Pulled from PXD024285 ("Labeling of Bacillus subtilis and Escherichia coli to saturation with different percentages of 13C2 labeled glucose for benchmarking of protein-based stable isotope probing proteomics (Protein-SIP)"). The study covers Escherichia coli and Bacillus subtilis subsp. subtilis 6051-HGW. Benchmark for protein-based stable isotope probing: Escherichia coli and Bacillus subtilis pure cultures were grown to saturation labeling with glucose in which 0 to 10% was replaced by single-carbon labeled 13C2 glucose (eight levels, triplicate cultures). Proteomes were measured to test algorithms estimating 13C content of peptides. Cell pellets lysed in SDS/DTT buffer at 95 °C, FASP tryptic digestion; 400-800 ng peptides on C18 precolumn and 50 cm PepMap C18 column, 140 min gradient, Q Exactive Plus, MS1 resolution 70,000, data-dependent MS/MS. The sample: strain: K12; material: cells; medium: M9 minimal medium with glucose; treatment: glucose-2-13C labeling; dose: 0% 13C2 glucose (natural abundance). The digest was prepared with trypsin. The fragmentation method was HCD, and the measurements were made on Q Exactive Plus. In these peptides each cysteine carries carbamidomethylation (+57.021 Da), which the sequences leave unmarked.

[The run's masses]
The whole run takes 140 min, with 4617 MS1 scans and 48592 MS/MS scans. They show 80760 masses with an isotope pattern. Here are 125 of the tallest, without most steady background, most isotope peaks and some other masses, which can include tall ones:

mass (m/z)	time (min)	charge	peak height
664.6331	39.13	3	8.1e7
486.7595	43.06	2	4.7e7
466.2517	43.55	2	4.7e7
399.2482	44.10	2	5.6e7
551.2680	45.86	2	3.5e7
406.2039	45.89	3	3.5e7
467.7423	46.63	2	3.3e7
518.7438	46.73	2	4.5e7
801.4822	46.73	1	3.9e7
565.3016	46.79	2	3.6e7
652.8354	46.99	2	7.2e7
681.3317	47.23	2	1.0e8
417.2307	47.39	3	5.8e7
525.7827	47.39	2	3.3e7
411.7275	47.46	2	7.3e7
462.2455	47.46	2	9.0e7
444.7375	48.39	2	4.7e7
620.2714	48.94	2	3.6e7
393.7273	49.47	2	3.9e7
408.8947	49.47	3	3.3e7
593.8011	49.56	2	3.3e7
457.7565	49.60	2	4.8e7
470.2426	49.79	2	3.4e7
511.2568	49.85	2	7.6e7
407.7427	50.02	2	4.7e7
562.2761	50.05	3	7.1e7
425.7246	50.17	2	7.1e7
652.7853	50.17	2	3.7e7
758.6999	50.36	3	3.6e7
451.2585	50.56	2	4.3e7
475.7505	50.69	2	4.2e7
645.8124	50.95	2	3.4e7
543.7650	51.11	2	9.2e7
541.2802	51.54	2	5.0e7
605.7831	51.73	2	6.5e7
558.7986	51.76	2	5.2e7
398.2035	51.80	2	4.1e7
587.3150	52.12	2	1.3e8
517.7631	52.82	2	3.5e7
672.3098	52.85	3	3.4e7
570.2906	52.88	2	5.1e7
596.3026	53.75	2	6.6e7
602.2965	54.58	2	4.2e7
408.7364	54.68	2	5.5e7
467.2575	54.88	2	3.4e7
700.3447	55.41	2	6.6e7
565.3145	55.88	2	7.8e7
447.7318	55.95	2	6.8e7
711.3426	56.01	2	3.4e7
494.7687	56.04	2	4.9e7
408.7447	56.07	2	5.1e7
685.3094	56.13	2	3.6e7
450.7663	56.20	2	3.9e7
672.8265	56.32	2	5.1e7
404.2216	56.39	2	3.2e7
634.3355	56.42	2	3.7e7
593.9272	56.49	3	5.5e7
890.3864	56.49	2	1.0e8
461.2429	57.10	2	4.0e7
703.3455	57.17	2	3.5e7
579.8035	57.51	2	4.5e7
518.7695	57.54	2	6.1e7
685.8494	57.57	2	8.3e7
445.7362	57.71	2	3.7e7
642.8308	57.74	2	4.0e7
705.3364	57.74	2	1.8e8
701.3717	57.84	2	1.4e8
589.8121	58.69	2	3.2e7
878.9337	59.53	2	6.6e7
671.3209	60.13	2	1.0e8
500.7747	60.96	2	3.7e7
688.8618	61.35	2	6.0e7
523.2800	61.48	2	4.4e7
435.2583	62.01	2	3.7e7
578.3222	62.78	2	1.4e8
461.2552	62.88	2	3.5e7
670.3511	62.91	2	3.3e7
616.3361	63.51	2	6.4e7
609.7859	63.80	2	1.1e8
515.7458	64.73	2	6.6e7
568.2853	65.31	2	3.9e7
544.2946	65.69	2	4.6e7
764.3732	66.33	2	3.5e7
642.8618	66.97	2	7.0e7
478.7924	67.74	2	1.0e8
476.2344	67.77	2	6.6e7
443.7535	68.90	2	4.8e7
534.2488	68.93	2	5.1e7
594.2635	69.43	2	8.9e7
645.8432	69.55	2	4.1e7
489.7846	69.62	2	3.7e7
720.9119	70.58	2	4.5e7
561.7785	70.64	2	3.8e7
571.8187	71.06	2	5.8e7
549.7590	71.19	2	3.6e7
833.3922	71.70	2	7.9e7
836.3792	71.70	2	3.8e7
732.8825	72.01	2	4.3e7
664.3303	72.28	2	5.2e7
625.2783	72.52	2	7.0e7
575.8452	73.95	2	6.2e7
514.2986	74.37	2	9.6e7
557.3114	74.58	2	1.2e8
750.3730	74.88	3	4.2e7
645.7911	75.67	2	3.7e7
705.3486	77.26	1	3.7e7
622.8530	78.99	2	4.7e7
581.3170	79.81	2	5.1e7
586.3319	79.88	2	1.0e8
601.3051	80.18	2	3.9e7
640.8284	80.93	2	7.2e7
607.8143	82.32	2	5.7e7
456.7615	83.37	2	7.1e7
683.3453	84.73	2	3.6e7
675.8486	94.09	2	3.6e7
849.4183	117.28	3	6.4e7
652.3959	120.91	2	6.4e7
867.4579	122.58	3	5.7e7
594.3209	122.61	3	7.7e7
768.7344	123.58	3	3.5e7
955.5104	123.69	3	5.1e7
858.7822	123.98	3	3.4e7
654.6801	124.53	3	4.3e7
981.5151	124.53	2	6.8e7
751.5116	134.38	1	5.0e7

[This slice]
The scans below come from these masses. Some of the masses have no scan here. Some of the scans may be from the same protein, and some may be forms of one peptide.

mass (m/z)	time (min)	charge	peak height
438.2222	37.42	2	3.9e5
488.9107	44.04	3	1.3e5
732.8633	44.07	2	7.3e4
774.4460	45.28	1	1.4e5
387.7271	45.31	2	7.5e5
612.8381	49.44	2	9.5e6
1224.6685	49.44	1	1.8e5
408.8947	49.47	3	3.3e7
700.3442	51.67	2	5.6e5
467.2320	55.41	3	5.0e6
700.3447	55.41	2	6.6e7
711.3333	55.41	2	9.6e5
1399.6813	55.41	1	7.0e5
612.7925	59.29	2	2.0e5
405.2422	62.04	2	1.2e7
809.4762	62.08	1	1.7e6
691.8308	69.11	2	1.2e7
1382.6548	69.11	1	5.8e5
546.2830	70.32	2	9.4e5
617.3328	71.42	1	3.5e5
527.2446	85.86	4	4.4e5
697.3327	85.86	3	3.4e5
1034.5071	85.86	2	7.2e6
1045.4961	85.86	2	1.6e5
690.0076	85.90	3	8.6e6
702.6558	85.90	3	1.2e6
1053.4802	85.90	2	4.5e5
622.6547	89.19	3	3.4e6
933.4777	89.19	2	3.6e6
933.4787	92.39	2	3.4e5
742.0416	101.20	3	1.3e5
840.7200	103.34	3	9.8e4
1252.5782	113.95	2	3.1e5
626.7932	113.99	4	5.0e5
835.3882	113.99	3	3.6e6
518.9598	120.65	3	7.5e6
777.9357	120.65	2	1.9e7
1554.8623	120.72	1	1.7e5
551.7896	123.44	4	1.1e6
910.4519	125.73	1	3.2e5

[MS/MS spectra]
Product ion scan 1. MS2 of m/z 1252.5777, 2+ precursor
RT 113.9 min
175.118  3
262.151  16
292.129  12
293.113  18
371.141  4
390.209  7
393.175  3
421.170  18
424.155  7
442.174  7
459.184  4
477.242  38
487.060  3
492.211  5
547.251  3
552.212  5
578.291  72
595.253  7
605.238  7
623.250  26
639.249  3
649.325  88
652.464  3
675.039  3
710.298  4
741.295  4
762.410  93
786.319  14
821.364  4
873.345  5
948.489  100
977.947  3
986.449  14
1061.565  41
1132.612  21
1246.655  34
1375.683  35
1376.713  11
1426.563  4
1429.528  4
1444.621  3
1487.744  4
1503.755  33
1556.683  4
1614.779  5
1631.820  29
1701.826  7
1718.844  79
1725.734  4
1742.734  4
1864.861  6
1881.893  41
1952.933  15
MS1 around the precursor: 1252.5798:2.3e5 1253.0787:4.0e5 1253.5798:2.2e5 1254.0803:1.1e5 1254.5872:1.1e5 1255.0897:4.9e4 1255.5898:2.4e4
Ions assigned: 175.118 y1 +R, 262.151 y2 +S, 390.209 y3 +Q, 477.242 y4 +S, 578.291 y5 +T, 649.325 y6 +A, 762.410 y7 +L, 948.489 y8 +W, 1061.565 y9 +L, 1132.612 y10 +A, 1246.655 y11 +N, 1375.683 y12 +E, 1503.755 y13 +Q, 1631.820 y14 +Q, 1718.844 y15 +S, 1881.893 y16 +Y, 1952.933 y17 +A, 292.129 b3 +GAY, 421.170 b4 +E, 552.212 b5 +M, 623.250 b6 +A, 786.319 b7 +Y, 873.345 b8 +S, 1556.683 b14, 1742.734 b15 +W, 1614.779 y14-NH3, 1701.826 y15-NH3, 605.238 b6-H2O, 1426.563 b13-NH3, 1725.734 b15-NH3, 393.175 a4, 595.253 a6, 293.113 int. YE, 424.155 int. YEM
Candidate: GAYEMAYSQQENALWLATSQSR
Est. probability: 99%
From: Uncharacterized protein YncE (yncE, P76116)

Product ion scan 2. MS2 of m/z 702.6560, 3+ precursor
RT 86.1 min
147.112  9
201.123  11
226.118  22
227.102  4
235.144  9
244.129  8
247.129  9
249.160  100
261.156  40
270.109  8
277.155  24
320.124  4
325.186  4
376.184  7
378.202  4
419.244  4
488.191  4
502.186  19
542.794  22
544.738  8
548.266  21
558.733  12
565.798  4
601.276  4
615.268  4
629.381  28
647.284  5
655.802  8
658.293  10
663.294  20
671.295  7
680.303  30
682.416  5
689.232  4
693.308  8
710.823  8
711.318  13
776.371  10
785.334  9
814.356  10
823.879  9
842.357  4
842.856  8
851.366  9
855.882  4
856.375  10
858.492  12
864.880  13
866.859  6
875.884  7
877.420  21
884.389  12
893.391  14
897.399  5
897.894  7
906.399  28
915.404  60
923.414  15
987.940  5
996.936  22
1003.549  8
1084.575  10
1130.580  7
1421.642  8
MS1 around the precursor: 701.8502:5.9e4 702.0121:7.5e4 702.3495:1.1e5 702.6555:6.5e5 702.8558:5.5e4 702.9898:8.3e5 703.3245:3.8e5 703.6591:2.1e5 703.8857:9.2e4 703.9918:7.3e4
Ions assigned: 147.112 y1 +K, 261.156 y2 +N, 376.184 y3 +D, 548.266 y5 +TA, 663.294 y6 +D, 776.371 y7 +I, 877.420 y8 +T, 814.356 y15++, 864.880 y16++ +T, 915.404 y17++ +T, 996.936 y18++ +Y, 277.155 b2 +LY, 378.202 b3 +T, 244.129 y2-NH3, 855.882 y16-H2O++, 856.375 y16-NH3++, 906.399 y17-H2O++, 987.940 y18-H2O++, 249.160 a2
Candidate: LYTTNADGELITIDTADNK + a calcium ion in place of two protons (+37.947 Da) (site open)
Est. probability: 90%
From: Uncharacterized protein YncE (yncE, P76116)

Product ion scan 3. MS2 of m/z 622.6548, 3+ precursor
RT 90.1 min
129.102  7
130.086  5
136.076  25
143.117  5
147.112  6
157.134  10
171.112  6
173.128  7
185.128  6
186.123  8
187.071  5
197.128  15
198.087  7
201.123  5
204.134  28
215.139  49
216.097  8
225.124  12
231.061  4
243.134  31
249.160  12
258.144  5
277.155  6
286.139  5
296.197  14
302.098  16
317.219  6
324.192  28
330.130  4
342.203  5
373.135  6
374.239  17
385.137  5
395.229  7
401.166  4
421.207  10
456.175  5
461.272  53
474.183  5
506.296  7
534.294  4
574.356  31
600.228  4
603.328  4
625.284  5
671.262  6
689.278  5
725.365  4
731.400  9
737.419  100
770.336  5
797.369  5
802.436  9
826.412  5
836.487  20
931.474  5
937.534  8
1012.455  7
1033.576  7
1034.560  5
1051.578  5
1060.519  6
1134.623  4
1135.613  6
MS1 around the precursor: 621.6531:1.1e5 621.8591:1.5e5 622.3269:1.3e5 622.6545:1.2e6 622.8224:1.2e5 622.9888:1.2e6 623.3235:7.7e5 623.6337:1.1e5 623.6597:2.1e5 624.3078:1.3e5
Ions assigned: 147.112 y1 +K, 204.134 y2 +G, 317.219 y3 +I, 374.239 y4 +G, 461.272 y5 +S, 574.356 y6 +I, 737.419 y7 +Y, 836.487 y8 +V, 937.534 y9 +T, 1051.578 y10 +N, 243.134 b2 +EL, 342.203 b3 +V, 129.102 y1-H2O, 130.086 y1-NH3, 186.123 y2-H2O, 1033.576 y10-H2O, 1034.560 y10-NH3, 1134.623 y11-H2O, 603.328 y12-H2O++, 225.124 b2-H2O, 324.192 b3-H2O, 395.229 b4-H2O, 625.284 b6-H2O, 797.369 b8-H2O, 1012.455 b10-H2O, 215.139 a2, 143.117 int. VA-CO, 171.112 int. VA, 173.128 int. TV-CO, 187.071 int. AD, 198.087 int. TN-H2O, 201.123 int. TV, 216.097 int. TN, 231.061 int. DD, 249.160 int. YI-CO, 258.144 int. ISG, 277.155 int. YI, 286.139 int. VAD, 302.098 int. ADD, 373.135 int. ADDA, 401.166 int. VADD, 421.207 int. YISG, 136.076 imm(Y)
Candidate: ELVADDATNTVYISGIGK
Est. probability: 99%
From: Uncharacterized protein YncE (yncE, P76116)

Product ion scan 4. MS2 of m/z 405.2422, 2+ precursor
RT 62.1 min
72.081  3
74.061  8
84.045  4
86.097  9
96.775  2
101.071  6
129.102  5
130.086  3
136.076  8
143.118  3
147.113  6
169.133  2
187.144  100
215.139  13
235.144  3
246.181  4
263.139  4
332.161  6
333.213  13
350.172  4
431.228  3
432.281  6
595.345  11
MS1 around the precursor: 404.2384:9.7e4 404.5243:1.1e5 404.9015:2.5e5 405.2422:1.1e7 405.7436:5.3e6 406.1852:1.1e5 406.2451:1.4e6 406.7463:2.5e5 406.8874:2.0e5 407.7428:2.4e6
Ions assigned: 147.113 y1 +K, 246.181 y2 +V, 333.213 y3 +S, 432.281 y4 +V, 595.345 y5 +Y, 215.139 b2 +TL, 129.102 y1-H2O, 130.086 y1-NH3, 74.061 a1, 187.144 a2, 235.144 int. YV-CO, 263.139 int. YV, 332.161 int. YVS-H2O, 350.172 int. YVS, 72.081 imm(V), 86.097 imm(L/I), 136.076 imm(Y)
Candidate: TLYVSVK
Est. probability: 99%
From: Uncharacterized protein YncE (yncE, P76116)

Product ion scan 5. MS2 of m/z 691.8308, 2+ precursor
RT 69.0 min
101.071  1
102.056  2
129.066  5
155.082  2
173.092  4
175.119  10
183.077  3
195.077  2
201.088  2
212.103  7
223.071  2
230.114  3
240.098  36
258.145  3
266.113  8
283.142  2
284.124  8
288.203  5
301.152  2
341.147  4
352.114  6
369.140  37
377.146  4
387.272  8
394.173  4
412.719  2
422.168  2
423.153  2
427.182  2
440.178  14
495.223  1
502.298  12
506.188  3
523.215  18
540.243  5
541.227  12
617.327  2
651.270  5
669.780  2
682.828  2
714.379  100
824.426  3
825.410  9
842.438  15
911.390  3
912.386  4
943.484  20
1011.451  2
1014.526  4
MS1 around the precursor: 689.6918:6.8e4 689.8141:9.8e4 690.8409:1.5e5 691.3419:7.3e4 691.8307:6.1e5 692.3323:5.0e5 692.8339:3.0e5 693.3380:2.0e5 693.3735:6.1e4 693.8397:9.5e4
Ions assigned: 175.119 y1 +R, 288.203 y2 +I, 387.272 y3 +V, 502.298 y4 +D, 617.327 y5 +D, 714.379 y6 +P, 842.438 y7 +Q, 943.484 y8 +T, 1014.526 y9 +A, 240.098 b2 +[Gln->pyro-Glu]-QQ, 369.140 b3 +E, 440.178 b4 +A, 541.227 b5 +T, 824.426 y7-H2O, 825.410 y7-NH3, 412.719 y7-H2O++, 223.071 b2-NH3, 352.114 b3-NH3, 422.168 b4-H2O, 423.153 b4-NH3, 523.215 b5-H2O, 651.270 b6-H2O, 212.103 a2, 341.147 a3, 682.828 prec-H2O++, 155.082 int. AT-H2O, 173.092 int. AT, 183.077 int. EA-H2O, 201.088 int. EA, 230.114 int. TQ, 283.142 int. ATQ-H2O, 301.152 int. ATQ, 427.182 int. PDDV, 101.071 imm(Q), 102.056 imm(E)
Candidate: [Gln->pyro-Glu]-QQEATQPDDVIR
Est. probability: 99%
From: Uncharacterized protein YncE (yncE, P76116)

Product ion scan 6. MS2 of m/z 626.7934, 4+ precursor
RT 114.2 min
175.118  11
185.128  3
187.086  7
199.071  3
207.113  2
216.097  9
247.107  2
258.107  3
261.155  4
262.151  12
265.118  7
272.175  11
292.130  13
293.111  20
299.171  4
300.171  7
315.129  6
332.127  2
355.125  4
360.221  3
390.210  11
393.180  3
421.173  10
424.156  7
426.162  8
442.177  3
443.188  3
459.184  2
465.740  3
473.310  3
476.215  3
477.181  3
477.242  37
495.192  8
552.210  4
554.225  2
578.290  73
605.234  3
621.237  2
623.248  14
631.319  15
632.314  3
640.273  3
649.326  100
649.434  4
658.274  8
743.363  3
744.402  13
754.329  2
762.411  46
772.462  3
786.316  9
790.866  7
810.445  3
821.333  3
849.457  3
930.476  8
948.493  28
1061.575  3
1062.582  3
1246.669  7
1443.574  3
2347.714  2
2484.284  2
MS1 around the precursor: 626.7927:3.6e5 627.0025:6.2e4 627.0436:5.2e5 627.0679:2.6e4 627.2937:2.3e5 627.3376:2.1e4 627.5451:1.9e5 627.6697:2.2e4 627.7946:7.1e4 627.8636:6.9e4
The same neutral mass as scan 1, at another charge and at about the same time. The peaks in common include scan 1's y3, y4, y5, y6, y7, y8, y9 and y11.
Ions assigned: 175.118 y1 +R, 262.151 y2 +S, 390.210 y3 +Q, 477.242 y4 +S, 578.290 y5 +T, 649.326 y6 +A, 762.411 y7 +L, 948.493 y8 +W, 1061.575 y9 +L, 1246.669 y11 +NA, 292.130 b3 +GAY, 421.173 b4 +E, 552.210 b5 +M, 623.248 b6 +A, 786.316 b7 +Y, 1443.574 b13, 631.319 y6-H2O, 744.402 y7-H2O, 930.476 y8-H2O, 465.740 y8-H2O++, 605.234 b6-H2O, 393.180 a4, 185.128 int. AL, 216.097 int. SQ, 258.107 int. QE, 265.118 int. YE-CO, 272.175 int. LW-CO, 293.111 int. YE, 299.171 int. NAL, 300.171 int. LW, 315.129 int. ENA, 332.127 int. EMA, 424.156 int. YEM, 443.188 int. QENA, 495.192 int. AYEM, 1062.582 y9 M+1
Candidate: GAYEMAYSQQENALWLATSQSR
Est. probability: 99%
From: Uncharacterized protein YncE (yncE, P76116)

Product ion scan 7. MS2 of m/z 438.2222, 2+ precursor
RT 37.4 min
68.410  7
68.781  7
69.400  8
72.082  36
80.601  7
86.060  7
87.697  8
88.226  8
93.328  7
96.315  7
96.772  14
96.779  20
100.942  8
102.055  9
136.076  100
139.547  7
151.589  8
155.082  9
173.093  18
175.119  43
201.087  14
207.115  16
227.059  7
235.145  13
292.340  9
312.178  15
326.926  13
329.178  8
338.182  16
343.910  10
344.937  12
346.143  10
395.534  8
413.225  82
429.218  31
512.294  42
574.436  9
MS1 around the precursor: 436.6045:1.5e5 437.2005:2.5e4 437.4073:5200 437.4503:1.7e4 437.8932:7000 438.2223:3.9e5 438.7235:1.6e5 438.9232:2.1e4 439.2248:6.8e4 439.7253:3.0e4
Ions assigned: 175.119 y1 +R, 312.178 y2 +H, 413.225 y3 +T, 512.294 y4 +V, 338.182 y5++ +Y, 201.087 b2 +EA, 329.178 y5-H2O++, 346.143 b3-H2O, 102.055 a1, 173.093 a2, 429.218 prec-H2O++, 72.082 imm(V), 136.076 imm(Y)
Candidate: EAYVTHR
Est. probability: 98%
From: Uncharacterized protein YncE (yncE, P76116)

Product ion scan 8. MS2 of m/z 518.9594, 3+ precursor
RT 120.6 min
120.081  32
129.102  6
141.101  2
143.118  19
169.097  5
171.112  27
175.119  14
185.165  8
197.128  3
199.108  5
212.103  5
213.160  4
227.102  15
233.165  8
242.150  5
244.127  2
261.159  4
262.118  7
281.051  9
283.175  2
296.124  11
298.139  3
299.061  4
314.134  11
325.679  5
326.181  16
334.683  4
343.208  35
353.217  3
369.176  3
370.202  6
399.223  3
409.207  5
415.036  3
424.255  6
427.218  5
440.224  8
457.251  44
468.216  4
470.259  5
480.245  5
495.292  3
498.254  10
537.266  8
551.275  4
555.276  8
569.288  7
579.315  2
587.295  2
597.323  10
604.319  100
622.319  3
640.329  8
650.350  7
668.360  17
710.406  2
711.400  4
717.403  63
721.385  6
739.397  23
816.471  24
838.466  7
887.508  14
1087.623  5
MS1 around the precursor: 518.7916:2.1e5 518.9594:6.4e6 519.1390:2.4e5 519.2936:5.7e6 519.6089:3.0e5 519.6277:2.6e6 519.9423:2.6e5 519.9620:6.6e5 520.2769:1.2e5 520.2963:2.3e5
Ions assigned: 175.119 y1 +R, 343.208 y3 +PA, 457.251 y4 +N, 604.319 y5 +F, 717.403 y6 +L, 816.471 y7 +V, 887.508 y8 +A, 1087.623 y10 +SL, 171.112 b2 +VA, 242.150 b3 +A, 555.276 b6 +PES, 668.360 b7 +L, 739.397 b8 +A, 838.466 b9 +V, 326.181 y3-NH3, 440.224 y4-NH3, 587.295 y5-NH3, 537.266 b6-H2O, 650.350 b7-H2O, 721.385 b8-H2O, 143.118 a2, 711.400 a8, 141.101 int. AP-CO, 169.097 int. AP, 185.165 int. VL-CO, 199.108 int. PE-CO, 212.103 int. NP, 213.160 int. VL, 227.102 int. PE, 233.165 int. LF-CO, 261.159 int. LF, 262.118 int. FN, 296.124 int. PES-H2O, 298.139 int. APE, 314.134 int. PES, 369.176 int. AAPE, 427.218 int. PESL, 498.254 int. PESLA, 597.323 int. PESLAV, 120.081 imm(F)
Candidate: VAAPESLAVLFNPAR
Est. probability: 99%
From: Uncharacterized protein YncE (yncE, P76116)

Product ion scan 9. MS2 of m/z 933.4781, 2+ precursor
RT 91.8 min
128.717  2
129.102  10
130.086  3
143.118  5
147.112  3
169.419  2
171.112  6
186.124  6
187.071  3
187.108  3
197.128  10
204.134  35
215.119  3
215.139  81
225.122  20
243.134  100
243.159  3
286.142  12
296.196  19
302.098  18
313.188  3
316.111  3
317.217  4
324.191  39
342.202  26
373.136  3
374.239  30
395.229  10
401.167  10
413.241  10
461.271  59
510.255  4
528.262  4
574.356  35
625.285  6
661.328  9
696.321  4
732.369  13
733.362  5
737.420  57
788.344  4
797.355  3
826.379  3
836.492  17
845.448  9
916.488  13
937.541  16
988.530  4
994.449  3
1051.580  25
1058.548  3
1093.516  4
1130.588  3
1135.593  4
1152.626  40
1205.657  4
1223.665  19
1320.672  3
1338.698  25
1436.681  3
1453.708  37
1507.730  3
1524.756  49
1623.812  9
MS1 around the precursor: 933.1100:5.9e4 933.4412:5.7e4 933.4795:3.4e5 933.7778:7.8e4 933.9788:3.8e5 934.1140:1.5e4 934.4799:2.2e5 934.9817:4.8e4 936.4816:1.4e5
The same neutral mass as scan 3, at another charge, but 2 min later. The peaks in common include scan 3's y3, y4, y5, y6, y7, y8, y9 and y10.
Ions assigned: 147.112 y1 +K, 204.134 y2 +G, 317.217 y3 +I, 374.239 y4 +G, 461.271 y5 +S, 574.356 y6 +I, 737.420 y7 +Y, 836.492 y8 +V, 937.541 y9 +T, 1051.580 y10 +N, 1152.626 y11 +T, 1223.665 y12 +A, 1338.698 y13 +D, 1453.708 y14 +D, 1524.756 y15 +A, 1623.812 y16 +V, 243.134 b2 +EL, 342.202 b3 +V, 413.241 b4 +A, 528.262 b5 +D, 129.102 y1-H2O, 130.086 y1-NH3, 186.124 y2-H2O, 187.108 y2-NH3, 1135.593 y11-NH3, 1205.657 y12-H2O, 1320.672 y13-H2O, 661.328 y13-NH3++, 1436.681 y14-NH3, 1507.730 y15-NH3, 225.122 b2-H2O, 324.191 b3-H2O, 395.229 b4-H2O, 510.255 b5-H2O, 625.285 b6-H2O, 696.321 b7-H2O, 215.139 a2, 143.118 int. VA-CO, 171.112 int. VA, 187.071 int. AD, 286.142 int. VAD, 302.098 int. ADD, 373.136 int. ADDA, 401.167 int. VADD
Candidate: ELVADDATNTVYISGIGK
Est. probability: 99%
From: Uncharacterized protein YncE (yncE, P76116)

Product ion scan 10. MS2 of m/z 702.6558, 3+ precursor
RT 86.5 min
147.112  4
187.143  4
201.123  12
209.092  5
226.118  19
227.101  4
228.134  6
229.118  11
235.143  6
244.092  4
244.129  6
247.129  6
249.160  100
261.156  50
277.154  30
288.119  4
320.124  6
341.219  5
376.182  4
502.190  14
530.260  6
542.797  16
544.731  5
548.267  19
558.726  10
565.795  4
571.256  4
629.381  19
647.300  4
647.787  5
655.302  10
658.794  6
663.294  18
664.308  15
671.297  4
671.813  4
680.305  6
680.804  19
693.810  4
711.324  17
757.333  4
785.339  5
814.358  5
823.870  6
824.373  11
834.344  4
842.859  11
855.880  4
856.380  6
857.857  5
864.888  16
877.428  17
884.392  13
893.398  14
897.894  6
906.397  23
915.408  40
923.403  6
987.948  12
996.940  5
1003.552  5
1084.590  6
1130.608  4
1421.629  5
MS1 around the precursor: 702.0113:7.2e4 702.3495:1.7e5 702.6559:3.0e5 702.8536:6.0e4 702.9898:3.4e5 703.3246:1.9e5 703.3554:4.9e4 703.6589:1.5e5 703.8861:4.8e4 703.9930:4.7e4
The same precursor as scan 2 and at about the same time. A modification may sit on another residue here, which would move the fragments between the two sites. The peaks in common include scan 2's y3, y5, y6, y8, y15++, y16++, y17++ and y18++.
Ions assigned: 147.112 y1 +K, 261.156 y2 +N, 376.182 y3 +D, 548.267 y5 +TA, 663.294 y6 +D, 877.428 y8 +TI, 664.308 y12++, 757.333 y14++ +AD, 814.358 y15++ +N, 864.888 y16++ +T, 915.408 y17++ +T, 996.940 y18++ +Y, 277.154 b2 +LY, 244.129 y2-NH3, 530.260 y5-H2O, 655.302 y12-H2O++, 855.880 y16-H2O++, 906.397 y17-H2O++, 647.300 b6-NH3, 249.160 a2, 201.123 int. ID-CO, 229.118 int. ID, 244.092 int. ADG, 288.119 int. DTA, 856.380 y16-H2O++ M+1
Candidate: LYTTNADGELITIDTADNK and a calcium ion in place of two protons (+37.947 Da), position not fixed by the fragments
Est. probability: 90%
From: Uncharacterized protein YncE (yncE, P76116)

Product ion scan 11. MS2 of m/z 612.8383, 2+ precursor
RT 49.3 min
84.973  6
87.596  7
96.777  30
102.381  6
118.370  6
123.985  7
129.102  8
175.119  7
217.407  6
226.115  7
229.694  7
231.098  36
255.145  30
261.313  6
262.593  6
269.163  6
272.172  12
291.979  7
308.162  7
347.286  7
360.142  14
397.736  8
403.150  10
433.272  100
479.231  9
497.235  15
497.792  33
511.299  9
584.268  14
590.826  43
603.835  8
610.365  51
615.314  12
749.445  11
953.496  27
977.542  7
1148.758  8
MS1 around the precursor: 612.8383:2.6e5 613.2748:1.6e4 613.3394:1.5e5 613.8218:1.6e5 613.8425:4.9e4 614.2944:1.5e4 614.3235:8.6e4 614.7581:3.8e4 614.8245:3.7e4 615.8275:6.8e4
Ions assigned: 175.119 y1 +R, 272.172 y2 +P, 610.365 y5 +PLQ, 433.272 y7++ +VR, 497.792 y8++ +E, 231.098 b2 +TE, 360.142 b3 +E, 615.314 b5 +VR, 308.162 b5++, 953.496 b8 +PLQ, 255.145 y2-NH3, 749.445 y6-NH3, 977.542 y8-NH3, 603.835 prec-H2O++
Candidate: TEEVRPLQPR
Est. probability: 99%
From: Uncharacterized protein YncE (yncE, P76116)

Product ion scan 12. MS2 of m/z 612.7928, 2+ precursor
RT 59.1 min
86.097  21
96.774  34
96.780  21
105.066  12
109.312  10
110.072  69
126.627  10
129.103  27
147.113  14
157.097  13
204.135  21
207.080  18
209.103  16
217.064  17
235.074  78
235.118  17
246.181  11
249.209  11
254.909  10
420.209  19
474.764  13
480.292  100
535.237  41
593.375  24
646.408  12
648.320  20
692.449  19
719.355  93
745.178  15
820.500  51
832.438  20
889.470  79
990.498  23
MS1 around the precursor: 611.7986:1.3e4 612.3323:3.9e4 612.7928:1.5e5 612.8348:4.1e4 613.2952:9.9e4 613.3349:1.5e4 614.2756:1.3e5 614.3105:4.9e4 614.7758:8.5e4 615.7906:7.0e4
Ions assigned: 147.113 y1 +K, 204.135 y2 +G, 420.209 y4 +SE, 535.237 y5 +D, 648.320 y6 +L, 719.355 y7 +A, 832.438 y8 +L, 889.470 y9 +G, 990.498 y10 +T, 235.074 b2 +M[Oxidation]S, 129.103 y1-H2O, 217.064 b2-H2O, 207.080 a2, 86.097 imm(L/I)
Candidate: M[Oxidation]STGLALDSEGK
Est. probability: 99%
From: Uncharacterized protein YncE (yncE, P76116)
Another precursor seems to contribute: VGSCGAVLPHVK/2 at m/z 612.33, with 157.097 b2, 246.181 y2, 480.292 y4, 593.375 y5, 692.449 y6, 820.500 y8

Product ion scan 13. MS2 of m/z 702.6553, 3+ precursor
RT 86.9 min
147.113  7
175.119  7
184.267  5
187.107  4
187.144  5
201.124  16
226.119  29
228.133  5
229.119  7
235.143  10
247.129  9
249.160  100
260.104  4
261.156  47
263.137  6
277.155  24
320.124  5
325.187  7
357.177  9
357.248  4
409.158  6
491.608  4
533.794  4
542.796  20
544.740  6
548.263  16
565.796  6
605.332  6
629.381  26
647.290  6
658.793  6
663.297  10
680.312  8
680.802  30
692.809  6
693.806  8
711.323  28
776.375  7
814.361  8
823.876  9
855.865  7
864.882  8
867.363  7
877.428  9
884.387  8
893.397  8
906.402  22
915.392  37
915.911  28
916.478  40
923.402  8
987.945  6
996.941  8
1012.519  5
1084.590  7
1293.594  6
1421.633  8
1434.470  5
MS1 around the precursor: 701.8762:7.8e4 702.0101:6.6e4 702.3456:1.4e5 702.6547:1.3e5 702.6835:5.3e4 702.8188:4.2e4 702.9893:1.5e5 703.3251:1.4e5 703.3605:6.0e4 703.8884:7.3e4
The same precursor as scan 10 and at about the same time. A modification may sit on another residue here, which would move the fragments between the two sites. The peaks in common include scan 10's y1, y2, y5, y6, y8, y15++, y16++ and y18++.
Ions assigned: 147.113 y1 +K, 261.156 y2 +N, 548.263 y5 +TAD, 663.297 y6 +D, 776.375 y7 +I, 877.428 y8 +T, 814.361 y15++, 864.882 y16++ +T, 996.941 y18++ +YT, 277.155 b2 +LY, 906.402 y17-H2O++, 987.945 y18-H2O++, 249.160 a2, 201.124 int. ID-CO, 229.119 int. ID
Candidate: LYTTNADGELITIDTADNK with a calcium ion in place of two protons (+37.947 Da); the site is not settled
Est. probability: 90%
From: Uncharacterized protein YncE (yncE, P76116)

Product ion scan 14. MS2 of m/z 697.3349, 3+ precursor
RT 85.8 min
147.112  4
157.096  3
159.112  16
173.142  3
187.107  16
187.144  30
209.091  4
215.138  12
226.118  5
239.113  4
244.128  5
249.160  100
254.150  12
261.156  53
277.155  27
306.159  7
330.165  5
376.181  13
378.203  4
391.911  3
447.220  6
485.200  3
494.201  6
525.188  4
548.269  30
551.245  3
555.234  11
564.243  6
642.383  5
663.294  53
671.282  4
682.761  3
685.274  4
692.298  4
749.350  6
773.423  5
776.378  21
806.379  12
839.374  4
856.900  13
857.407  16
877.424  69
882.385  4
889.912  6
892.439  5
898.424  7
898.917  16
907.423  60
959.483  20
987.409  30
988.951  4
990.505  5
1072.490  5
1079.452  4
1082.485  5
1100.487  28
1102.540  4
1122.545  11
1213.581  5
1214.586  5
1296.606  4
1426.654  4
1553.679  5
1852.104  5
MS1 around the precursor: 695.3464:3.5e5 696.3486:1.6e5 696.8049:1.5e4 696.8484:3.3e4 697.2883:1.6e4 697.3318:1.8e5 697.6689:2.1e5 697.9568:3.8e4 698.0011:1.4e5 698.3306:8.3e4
Against scan 13, the neutral mass is about 15.96 Da lighter. Shared peaks include scan 13's b2, y1, y2, y5, y6, y7 and y8. Moved by the same mass, divided by the ion's charge: that scan's y15++ to 806.379, y16++ to 856.900, y18++ to 988.951.
Ions assigned: 147.112 y1 +K, 261.156 y2 +N, 376.181 y3 +D, 447.220 y4 +A, 548.269 y5 +T, 663.294 y6 +D, 776.378 y7 +I, 877.424 y8 +T, 990.505 y9 +I, 1426.654 y13, 749.350 y14++ +A, 806.379 y15++ +N, 856.900 y16++ +T, 907.423 y17++ +T, 988.951 y18++ +Y, 277.155 b2 +LY, 378.203 b3 +T, 987.409 b9, 1100.487 b10 +L, 1213.581 b11 +I, 244.128 y2-NH3, 898.424 y17-H2O++, 898.917 y17-NH3++, 1082.485 b10-H2O, 1296.606 b12-H2O, 249.160 a2, 1072.490 a10, 187.144 int. IT-CO, 215.138 int. IT, 330.165 int. TID, 857.407 y16++ M+1, 1214.586 b11 M+1
Candidate: LYTTNADGELITIDTADNK + a sodium ion in place of a proton (+21.982 Da) (site open)
Est. probability: 90%
From: Uncharacterized protein YncE (yncE, P76116)

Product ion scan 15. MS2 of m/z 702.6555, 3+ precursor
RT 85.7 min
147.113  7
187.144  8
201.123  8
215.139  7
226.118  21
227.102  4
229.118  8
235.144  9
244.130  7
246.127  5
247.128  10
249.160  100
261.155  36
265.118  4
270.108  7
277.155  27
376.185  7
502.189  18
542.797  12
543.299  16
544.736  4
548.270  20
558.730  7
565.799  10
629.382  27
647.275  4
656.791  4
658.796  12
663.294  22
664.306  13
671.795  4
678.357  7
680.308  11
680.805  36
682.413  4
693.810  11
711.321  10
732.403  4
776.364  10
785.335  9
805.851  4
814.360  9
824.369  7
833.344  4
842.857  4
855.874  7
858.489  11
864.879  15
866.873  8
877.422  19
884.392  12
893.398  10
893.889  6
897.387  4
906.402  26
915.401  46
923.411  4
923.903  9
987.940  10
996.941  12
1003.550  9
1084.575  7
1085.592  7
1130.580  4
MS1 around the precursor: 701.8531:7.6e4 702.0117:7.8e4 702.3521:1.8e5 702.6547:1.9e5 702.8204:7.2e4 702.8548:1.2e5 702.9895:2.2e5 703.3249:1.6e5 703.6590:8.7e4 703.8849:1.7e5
Same precursor as scan 13. A modification may sit on another residue here, which would move the fragments between the two sites. Shared peaks include scan 13's y2, y5, y6, y7, y8, y15++, y16++ and y18++.
Ions assigned: 147.113 y1 +K, 261.155 y2 +N, 376.185 y3 +D, 548.270 y5 +TA, 663.294 y6 +D, 776.364 y7 +I, 877.422 y8 +T, 664.306 y12++, 814.360 y15++ +NAD, 864.879 y16++ +T, 915.401 y17++ +T, 996.941 y18++ +Y, 277.155 b2 +LY, 244.130 y2-NH3, 1085.592 y10-H2O, 543.299 y10-H2O++, 805.851 y15-NH3++, 855.874 y16-H2O++, 906.402 y17-H2O++, 987.940 y18-H2O++, 249.160 a2, 187.144 int. IT-CO, 201.123 int. ID-CO, 215.139 int. IT, 229.118 int. ID, 265.118 int. YT
Candidate: LYTTNADGELITIDTADNK with a calcium ion in place of two protons (+37.947 Da) (unlocalised)
Est. probability: 90%
From: Uncharacterized protein YncE (yncE, P76116)

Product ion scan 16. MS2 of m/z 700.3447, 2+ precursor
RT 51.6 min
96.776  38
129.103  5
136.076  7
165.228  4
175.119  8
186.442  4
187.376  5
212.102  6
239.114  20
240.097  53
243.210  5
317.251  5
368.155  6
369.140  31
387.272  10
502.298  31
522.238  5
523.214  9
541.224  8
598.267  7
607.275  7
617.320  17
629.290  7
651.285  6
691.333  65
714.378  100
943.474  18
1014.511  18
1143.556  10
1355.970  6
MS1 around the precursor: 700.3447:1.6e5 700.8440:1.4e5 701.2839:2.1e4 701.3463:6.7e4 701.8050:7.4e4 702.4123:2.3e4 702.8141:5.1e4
Relative to scan 5, the neutral mass is about 17.03 Da heavier. Recurring here: that scan's y1, y3, y4, y5, y6, y8 and y9.
Ions assigned: 175.119 y1 +R, 387.272 y3 +VI, 502.298 y4 +D, 617.320 y5 +D, 714.378 y6 +P, 943.474 y8 +TQ, 1014.511 y9 +A, 1143.556 y10 +E, 239.114 b2-H2O, 240.097 b2-NH3, 368.155 b3-H2O, 369.140 b3-NH3, 541.224 b5-NH3, 691.333 prec-H2O++
Candidate: QQEATQPDDVIR
Est. probability: 99%
From: Uncharacterized protein YncE (yncE, P76116)

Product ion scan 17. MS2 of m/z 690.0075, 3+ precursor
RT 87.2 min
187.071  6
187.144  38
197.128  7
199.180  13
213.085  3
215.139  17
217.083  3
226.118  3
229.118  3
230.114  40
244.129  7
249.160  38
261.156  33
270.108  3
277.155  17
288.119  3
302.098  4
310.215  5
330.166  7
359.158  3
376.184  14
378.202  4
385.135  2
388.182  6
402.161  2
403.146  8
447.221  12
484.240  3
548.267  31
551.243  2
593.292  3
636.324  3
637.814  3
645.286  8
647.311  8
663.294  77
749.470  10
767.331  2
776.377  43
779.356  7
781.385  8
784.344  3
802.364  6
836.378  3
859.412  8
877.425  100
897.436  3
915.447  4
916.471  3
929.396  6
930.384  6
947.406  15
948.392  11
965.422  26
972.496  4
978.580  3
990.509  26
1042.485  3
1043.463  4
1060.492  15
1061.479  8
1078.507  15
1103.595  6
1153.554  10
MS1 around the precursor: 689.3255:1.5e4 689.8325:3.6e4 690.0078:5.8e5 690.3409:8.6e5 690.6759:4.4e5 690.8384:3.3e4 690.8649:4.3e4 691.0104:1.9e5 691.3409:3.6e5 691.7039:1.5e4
Compared with scan 14, this peptide measures about 21.98 Da lighter. The peaks in common include that scan's y2, y3, y4, y5, y6, y7, y8 and y9. Shifted by that mass: that scan's b9 to 965.422, b10 to 1078.507.
Ions assigned: 261.156 y2 +NK, 376.184 y3 +D, 447.221 y4 +A, 548.267 y5 +T, 663.294 y6 +D, 776.377 y7 +I, 877.425 y8 +T, 990.509 y9 +I, 1103.595 y10 +L, 277.155 b2 +LY, 378.202 b3 +T, 593.292 b5 +TN, 779.356 b7 +AD, 836.378 b8 +G, 965.422 b9 +E, 1078.507 b10 +L, 244.129 y2-NH3, 359.158 y3-NH3, 645.286 y6-H2O, 859.412 y8-H2O, 972.496 y9-H2O, 636.324 y12-H2O++, 947.406 b9-H2O, 948.392 b9-NH3, 1060.492 b10-H2O, 1061.479 b10-NH3, 249.160 a2, 187.071 int. AD, 187.144 int. IT-CO, 197.128 int. IT-H2O, 215.139 int. IT, 217.083 int. DT, 229.118 int. ID, 270.108 int. DTA-H2O, 288.119 int. DTA, 302.098 int. DGE, 330.166 int. TID, 388.182 int. TTNA, 402.161 int. TNAD, 403.146 int. DTAD
Candidate: LYTTNADGELITIDTADNK
Est. probability: 99%
From: Uncharacterized protein YncE (yncE, P76116)

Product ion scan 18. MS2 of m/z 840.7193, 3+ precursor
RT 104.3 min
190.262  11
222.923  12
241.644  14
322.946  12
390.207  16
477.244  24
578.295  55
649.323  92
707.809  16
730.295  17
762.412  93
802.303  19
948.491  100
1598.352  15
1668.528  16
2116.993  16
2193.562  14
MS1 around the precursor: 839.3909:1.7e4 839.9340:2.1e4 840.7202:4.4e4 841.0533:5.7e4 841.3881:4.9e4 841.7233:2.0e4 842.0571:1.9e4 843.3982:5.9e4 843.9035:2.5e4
Compared with scan 6, this peptide measures about 15.99 Da heavier. Recurring here: scan 6's y3, y4, y5, y6, y7 and y8. Shifted by that mass: scan 6's b7 to 802.303.
Ions assigned: 390.207 y3 +QSR, 477.244 y4 +S, 578.295 y5 +T, 649.323 y6 +A, 762.412 y7 +L, 948.491 y8 +W, 802.303 b7
Candidate: GAYEM[Oxidation]AYSQQENALWLATSQSR
Est. probability: 90%
From: Uncharacterized protein YncE (yncE, P76116)

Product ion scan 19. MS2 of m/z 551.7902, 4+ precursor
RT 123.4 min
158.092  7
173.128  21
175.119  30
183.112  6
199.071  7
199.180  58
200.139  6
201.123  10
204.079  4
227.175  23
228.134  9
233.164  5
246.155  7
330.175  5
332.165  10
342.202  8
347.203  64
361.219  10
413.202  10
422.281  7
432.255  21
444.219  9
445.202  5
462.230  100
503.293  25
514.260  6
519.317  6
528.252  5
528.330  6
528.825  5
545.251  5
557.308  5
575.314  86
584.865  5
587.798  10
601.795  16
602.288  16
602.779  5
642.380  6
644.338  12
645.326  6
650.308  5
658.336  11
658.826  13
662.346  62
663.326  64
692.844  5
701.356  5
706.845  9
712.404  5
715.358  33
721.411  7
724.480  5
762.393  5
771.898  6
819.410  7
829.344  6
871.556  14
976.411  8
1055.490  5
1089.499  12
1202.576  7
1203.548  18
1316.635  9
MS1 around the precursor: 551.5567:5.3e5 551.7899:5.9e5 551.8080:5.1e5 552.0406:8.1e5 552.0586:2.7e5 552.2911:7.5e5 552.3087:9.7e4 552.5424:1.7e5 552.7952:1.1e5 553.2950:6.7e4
Ions assigned: 175.119 y1 +R, 246.155 y2 +A, 347.203 y3 +T, 462.230 y4 +D, 575.314 y5 +L, 662.346 y6 +S, 227.175 b2 +LL, 342.202 b3 +D, 1202.576 b10, 601.795 b10++, 658.336 b11++ +I, 715.358 b12++ +N, 771.898 b13++ +I, 158.092 y1-NH3, 330.175 y3-NH3, 444.219 y4-H2O, 445.202 y4-NH3, 557.308 y5-H2O, 644.338 y6-H2O, 706.845 b12-NH3++, 199.180 a2, 173.128 int. IS-CO, 183.112 int. IS-H2O, 200.139 int. IN-CO, 201.123 int. IS, 228.134 int. IN
Candidate: LLDDGKEHFFINISLDTAR
Est. probability: 99%
From: Uncharacterized protein YncE (yncE, P76116)

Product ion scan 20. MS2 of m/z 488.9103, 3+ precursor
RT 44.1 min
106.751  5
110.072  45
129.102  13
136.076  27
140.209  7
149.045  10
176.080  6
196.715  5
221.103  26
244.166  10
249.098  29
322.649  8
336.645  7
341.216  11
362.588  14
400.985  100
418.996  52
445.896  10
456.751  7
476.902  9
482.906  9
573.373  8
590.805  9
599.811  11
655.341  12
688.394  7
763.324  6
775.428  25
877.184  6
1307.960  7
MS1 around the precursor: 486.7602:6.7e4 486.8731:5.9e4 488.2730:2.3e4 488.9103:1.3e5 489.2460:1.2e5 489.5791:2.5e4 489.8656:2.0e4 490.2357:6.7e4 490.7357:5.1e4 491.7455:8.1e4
Ions assigned: 573.373 y5, 688.394 y6 +D, 775.428 y7 +S, 456.751 y8++ +H, 599.811 y11++ +GTQ, 445.896 y12+++ +H, 590.805 y11-H2O++, 249.098 b2-H2O, 336.645 b6-H2O++, 482.906 prec-H2O+++, 110.072 imm(H)
Candidate: EHGTQHSDAILTR
Est. probability: 90%
From: Gamma-glutamyl phosphate reductase (proA, Q8X7N4)

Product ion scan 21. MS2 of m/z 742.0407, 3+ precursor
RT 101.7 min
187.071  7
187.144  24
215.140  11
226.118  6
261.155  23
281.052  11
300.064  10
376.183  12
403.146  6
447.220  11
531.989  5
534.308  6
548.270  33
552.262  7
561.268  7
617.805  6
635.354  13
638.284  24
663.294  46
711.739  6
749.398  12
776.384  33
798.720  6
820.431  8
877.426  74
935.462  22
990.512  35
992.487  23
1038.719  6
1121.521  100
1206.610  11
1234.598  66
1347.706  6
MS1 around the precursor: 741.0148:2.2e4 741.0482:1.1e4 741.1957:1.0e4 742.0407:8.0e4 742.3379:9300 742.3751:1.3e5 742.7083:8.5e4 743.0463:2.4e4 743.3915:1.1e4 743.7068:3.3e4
Compared with scan 17, the neutral mass is about 156.10 Da heavier. Shared peaks include scan 17's y2, y3, y4, y5, y6, y7, y8 and y9. Shifted by that mass: scan 17's b3 to 534.308 (b4 here), b5 to 749.398 (b6 here), b7 to 935.462 (b8 here), b8 to 992.487 (b9 here), b9 to 1121.521 (b10 here).
Ions assigned: 261.155 y2 +NK, 376.183 y3 +D, 447.220 y4 +A, 548.270 y5 +T, 663.294 y6 +D, 776.384 y7 +I, 877.426 y8 +T, 990.512 y9 +I, 534.308 b4, 635.354 b5 +T, 749.398 b6 +N, 820.431 b7 +A, 935.462 b8 +D, 992.487 b9 +G, 1121.521 b10 +E, 561.268 b10++, 1234.598 b11 +L, 617.805 b11++, 1347.706 b12 +I, 552.262 b10-H2O++, 1206.610 a11, 187.071 int. AD, 187.144 int. IT-CO, 215.140 int. IT, 403.146 int. DTAD
Candidate: RLYTTNADGELITIDTADNK
Est. probability: 99%
From: Uncharacterized protein YncE (yncE, P76116)

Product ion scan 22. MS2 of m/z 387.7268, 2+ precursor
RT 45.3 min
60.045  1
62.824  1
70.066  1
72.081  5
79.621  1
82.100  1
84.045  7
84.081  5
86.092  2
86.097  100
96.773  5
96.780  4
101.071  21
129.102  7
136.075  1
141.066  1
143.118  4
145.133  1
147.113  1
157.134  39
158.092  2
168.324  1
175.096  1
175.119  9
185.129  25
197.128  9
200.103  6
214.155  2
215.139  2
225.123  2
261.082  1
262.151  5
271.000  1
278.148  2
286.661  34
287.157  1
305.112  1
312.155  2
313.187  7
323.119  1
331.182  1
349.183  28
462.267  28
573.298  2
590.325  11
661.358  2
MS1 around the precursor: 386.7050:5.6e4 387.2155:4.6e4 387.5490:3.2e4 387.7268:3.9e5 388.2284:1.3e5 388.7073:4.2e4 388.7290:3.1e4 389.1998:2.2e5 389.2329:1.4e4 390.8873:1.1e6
Ions assigned: 175.119 y1 +R, 262.151 y2 +S, 349.183 y3 +S, 462.267 y4 +L, 590.325 y5 +Q, 661.358 y6 +A, 331.182 y6++, 185.129 b2 +LA, 313.187 b3 +Q, 158.092 y1-NH3, 573.298 y5-NH3, 286.661 y5-H2O++, 287.157 y5-NH3++, 157.134 a2, 200.103 int. AQ, 60.045 imm(S), 84.045 imm(Q-NH3), 86.097 imm(L/I), 101.071 imm(Q)
Candidate: LAQLSSR
Est. probability: 99%
From: Gamma-glutamyl phosphate reductase (proA, Q8X7N4)

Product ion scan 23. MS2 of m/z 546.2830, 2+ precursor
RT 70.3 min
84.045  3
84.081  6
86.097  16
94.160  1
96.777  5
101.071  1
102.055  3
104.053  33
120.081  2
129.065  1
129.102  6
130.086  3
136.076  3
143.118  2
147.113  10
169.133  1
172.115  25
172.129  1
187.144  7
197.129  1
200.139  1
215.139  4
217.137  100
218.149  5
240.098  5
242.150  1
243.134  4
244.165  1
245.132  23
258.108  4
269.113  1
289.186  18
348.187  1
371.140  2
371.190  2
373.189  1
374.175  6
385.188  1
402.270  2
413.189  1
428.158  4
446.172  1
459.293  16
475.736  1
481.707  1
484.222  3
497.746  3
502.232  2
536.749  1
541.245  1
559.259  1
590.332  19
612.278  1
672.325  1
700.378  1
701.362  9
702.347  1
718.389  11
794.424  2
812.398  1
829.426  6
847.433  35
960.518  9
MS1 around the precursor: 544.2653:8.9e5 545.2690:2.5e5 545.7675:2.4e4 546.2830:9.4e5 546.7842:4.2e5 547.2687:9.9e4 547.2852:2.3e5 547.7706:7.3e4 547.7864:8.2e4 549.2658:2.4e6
Ions assigned: 147.113 y1 +K, 218.149 y2 +A, 289.186 y3 +A, 402.270 y4 +I, 459.293 y5 +G, 590.332 y6 +M, 718.389 y7 +Q, 847.433 y8 +E, 960.518 y9 +L, 245.132 b2 +ML, 374.175 b3 +E, 502.232 b4 +Q, 129.102 y1-H2O, 130.086 y1-NH3, 200.139 y2-H2O, 701.362 y7-NH3, 829.426 y8-H2O, 484.222 b4-H2O, 217.137 a2, 215.139 int. LE-CO, 240.098 int. EQ-H2O, 242.150 int. GIA, 243.134 int. LE, 258.108 int. EQ, 371.190 int. LEQ, 373.189 int. MGIA, 446.172 int. EQMG, 84.045 imm(E-H2O), 84.081 imm(K-NH3), 86.097 imm(L/I), 101.071 imm(Q), 102.055 imm(E), 104.053 imm(M)
Candidate: MLEQMGIAAK
Est. probability: 99%
From: Gamma-glutamyl phosphate reductase (proA, Q8X7N4)

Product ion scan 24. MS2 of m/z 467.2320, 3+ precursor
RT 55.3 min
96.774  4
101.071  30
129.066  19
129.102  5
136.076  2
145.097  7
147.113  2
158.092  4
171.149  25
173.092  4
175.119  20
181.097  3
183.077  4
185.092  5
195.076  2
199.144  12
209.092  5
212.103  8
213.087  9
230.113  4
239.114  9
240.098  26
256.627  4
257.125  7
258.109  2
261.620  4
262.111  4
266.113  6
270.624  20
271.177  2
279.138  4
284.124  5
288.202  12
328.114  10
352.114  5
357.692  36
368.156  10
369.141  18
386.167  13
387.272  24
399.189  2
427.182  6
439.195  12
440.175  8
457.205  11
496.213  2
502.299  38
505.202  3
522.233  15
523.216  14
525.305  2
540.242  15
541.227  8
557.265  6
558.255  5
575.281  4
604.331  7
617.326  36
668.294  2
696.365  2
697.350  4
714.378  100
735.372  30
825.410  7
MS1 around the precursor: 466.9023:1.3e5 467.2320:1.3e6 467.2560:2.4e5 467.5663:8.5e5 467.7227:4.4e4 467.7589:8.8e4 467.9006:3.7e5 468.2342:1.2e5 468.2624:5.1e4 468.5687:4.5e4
Same neutral mass as scan 16, in a different charge state, but 4 min later. Recurring here: scan 16's y1, y3, y4, y5 and y6.
Ions assigned: 175.119 y1 +R, 288.202 y2 +I, 387.272 y3 +V, 502.299 y4 +D, 617.326 y5 +D, 714.378 y6 +P, 357.692 y6++, 257.125 b2 +QQ, 386.167 b3 +E, 457.205 b4 +A, 558.255 b5 +T, 158.092 y1-NH3, 271.177 y2-NH3, 696.365 y6-H2O, 697.350 y6-NH3, 825.410 y7-NH3, 239.114 b2-H2O, 240.098 b2-NH3, 368.156 b3-H2O, 369.141 b3-NH3, 439.195 b4-H2O, 440.175 b4-NH3, 540.242 b5-H2O, 541.227 b5-NH3, 668.294 b6-H2O, 101.071 a1, 145.097 int. AT-CO, 173.092 int. AT, 185.092 int. PD-CO, 212.103 int. TQ-H2O, 213.087 int. PD, 230.113 int. TQ, 258.109 int. QE, 328.114 int. PDD, 427.182 int. PDDV
Candidate: QQEATQPDDVIR
Est. probability: 99%
From: Uncharacterized protein YncE (yncE, P76116)

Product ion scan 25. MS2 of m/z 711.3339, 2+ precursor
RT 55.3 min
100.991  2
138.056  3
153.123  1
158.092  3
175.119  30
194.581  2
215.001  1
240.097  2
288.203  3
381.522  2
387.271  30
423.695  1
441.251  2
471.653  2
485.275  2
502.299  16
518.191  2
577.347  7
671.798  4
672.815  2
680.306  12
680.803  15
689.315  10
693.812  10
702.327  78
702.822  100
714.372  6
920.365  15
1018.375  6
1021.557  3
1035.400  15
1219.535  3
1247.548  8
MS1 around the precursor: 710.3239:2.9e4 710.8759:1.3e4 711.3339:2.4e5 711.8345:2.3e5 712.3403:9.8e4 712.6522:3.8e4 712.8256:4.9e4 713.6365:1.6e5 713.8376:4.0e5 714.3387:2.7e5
Ions assigned: -
Candidate: unassigned

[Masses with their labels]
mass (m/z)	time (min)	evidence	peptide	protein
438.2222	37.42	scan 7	EAYVTHR	yncE
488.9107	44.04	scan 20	EHGTQHSDAILTR	proA
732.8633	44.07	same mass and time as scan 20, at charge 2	EHGTQHSDAILTR	proA
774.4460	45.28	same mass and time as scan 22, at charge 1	LAQLSSR	proA
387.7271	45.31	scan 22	LAQLSSR	proA
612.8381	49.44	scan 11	TEEVRPLQPR	yncE
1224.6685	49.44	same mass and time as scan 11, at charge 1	TEEVRPLQPR	yncE
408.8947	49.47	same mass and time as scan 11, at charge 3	TEEVRPLQPR	yncE
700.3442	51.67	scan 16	QQEATQPDDVIR	yncE
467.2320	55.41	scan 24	QQEATQPDDVIR	yncE
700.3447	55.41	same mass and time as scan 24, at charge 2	QQEATQPDDVIR	yncE
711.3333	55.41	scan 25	unknown	-
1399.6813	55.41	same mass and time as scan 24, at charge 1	QQEATQPDDVIR	yncE
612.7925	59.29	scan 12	M[Oxidation]STGLALDSEGK	yncE
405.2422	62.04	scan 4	TLYVSVK	yncE
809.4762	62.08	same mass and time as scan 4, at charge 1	TLYVSVK	yncE
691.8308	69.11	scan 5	[Gln->pyro-Glu]-QQEATQPDDVIR	yncE
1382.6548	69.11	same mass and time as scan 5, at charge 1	[Gln->pyro-Glu]-QQEATQPDDVIR	yncE
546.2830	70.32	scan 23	MLEQMGIAAK	proA
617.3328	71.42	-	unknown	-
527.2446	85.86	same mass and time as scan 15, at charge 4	LYTTNADGELITIDTADNK + a calcium ion in place of two protons (+37.947 Da) (site open)	yncE
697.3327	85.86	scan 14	LYTTNADGELITIDTADNK + a sodium ion in place of a proton (+21.982 Da) (site open)	yncE
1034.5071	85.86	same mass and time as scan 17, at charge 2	LYTTNADGELITIDTADNK	yncE
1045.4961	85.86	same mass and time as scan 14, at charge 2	LYTTNADGELITIDTADNK + a sodium ion in place of a proton (+21.982 Da) (site open)	yncE
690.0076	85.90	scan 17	LYTTNADGELITIDTADNK	yncE
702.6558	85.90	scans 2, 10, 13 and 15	LYTTNADGELITIDTADNK with a calcium ion in place of two protons (+37.947 Da); the site is not settled	yncE
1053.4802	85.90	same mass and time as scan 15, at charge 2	LYTTNADGELITIDTADNK, carrying a calcium ion in place of two protons (+37.947 Da) at an undetermined site	yncE
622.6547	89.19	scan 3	ELVADDATNTVYISGIGK	yncE
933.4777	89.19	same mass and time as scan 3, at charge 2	ELVADDATNTVYISGIGK	yncE
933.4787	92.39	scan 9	ELVADDATNTVYISGIGK	yncE
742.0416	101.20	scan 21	RLYTTNADGELITIDTADNK	yncE
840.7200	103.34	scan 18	GAYEM[Oxidation]AYSQQENALWLATSQSR	yncE
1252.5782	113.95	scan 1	GAYEMAYSQQENALWLATSQSR	yncE
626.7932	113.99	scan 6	GAYEMAYSQQENALWLATSQSR	yncE
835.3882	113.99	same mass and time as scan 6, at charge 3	GAYEMAYSQQENALWLATSQSR	yncE
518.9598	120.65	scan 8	VAAPESLAVLFNPAR	yncE
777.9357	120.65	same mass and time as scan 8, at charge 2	VAAPESLAVLFNPAR	yncE
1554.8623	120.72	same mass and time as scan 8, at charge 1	VAAPESLAVLFNPAR	yncE
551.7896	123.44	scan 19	LLDDGKEHFFINISLDTAR	yncE
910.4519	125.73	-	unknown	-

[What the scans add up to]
- Scans 1, 2, 3, 4, 5, 6, 7, 8, 9, 10, 11, 12, 13, 14, 15, 16, 17, 18, 19, 21 and 24: 11 peptides of Uncharacterized protein YncE (yncE, P76116). These scans cover residues 42-63, 135-162, 186-217, 224-242, 269-283, 285-291, 327-333 and 339-350 of its 353 residues.
- Scans 20, 22 and 23: 3 peptides of Gamma-glutamyl phosphate reductase (proA, Q8X7N4). These scans cover residues 1-10, 16-22 and 335-347 of its 417 residues.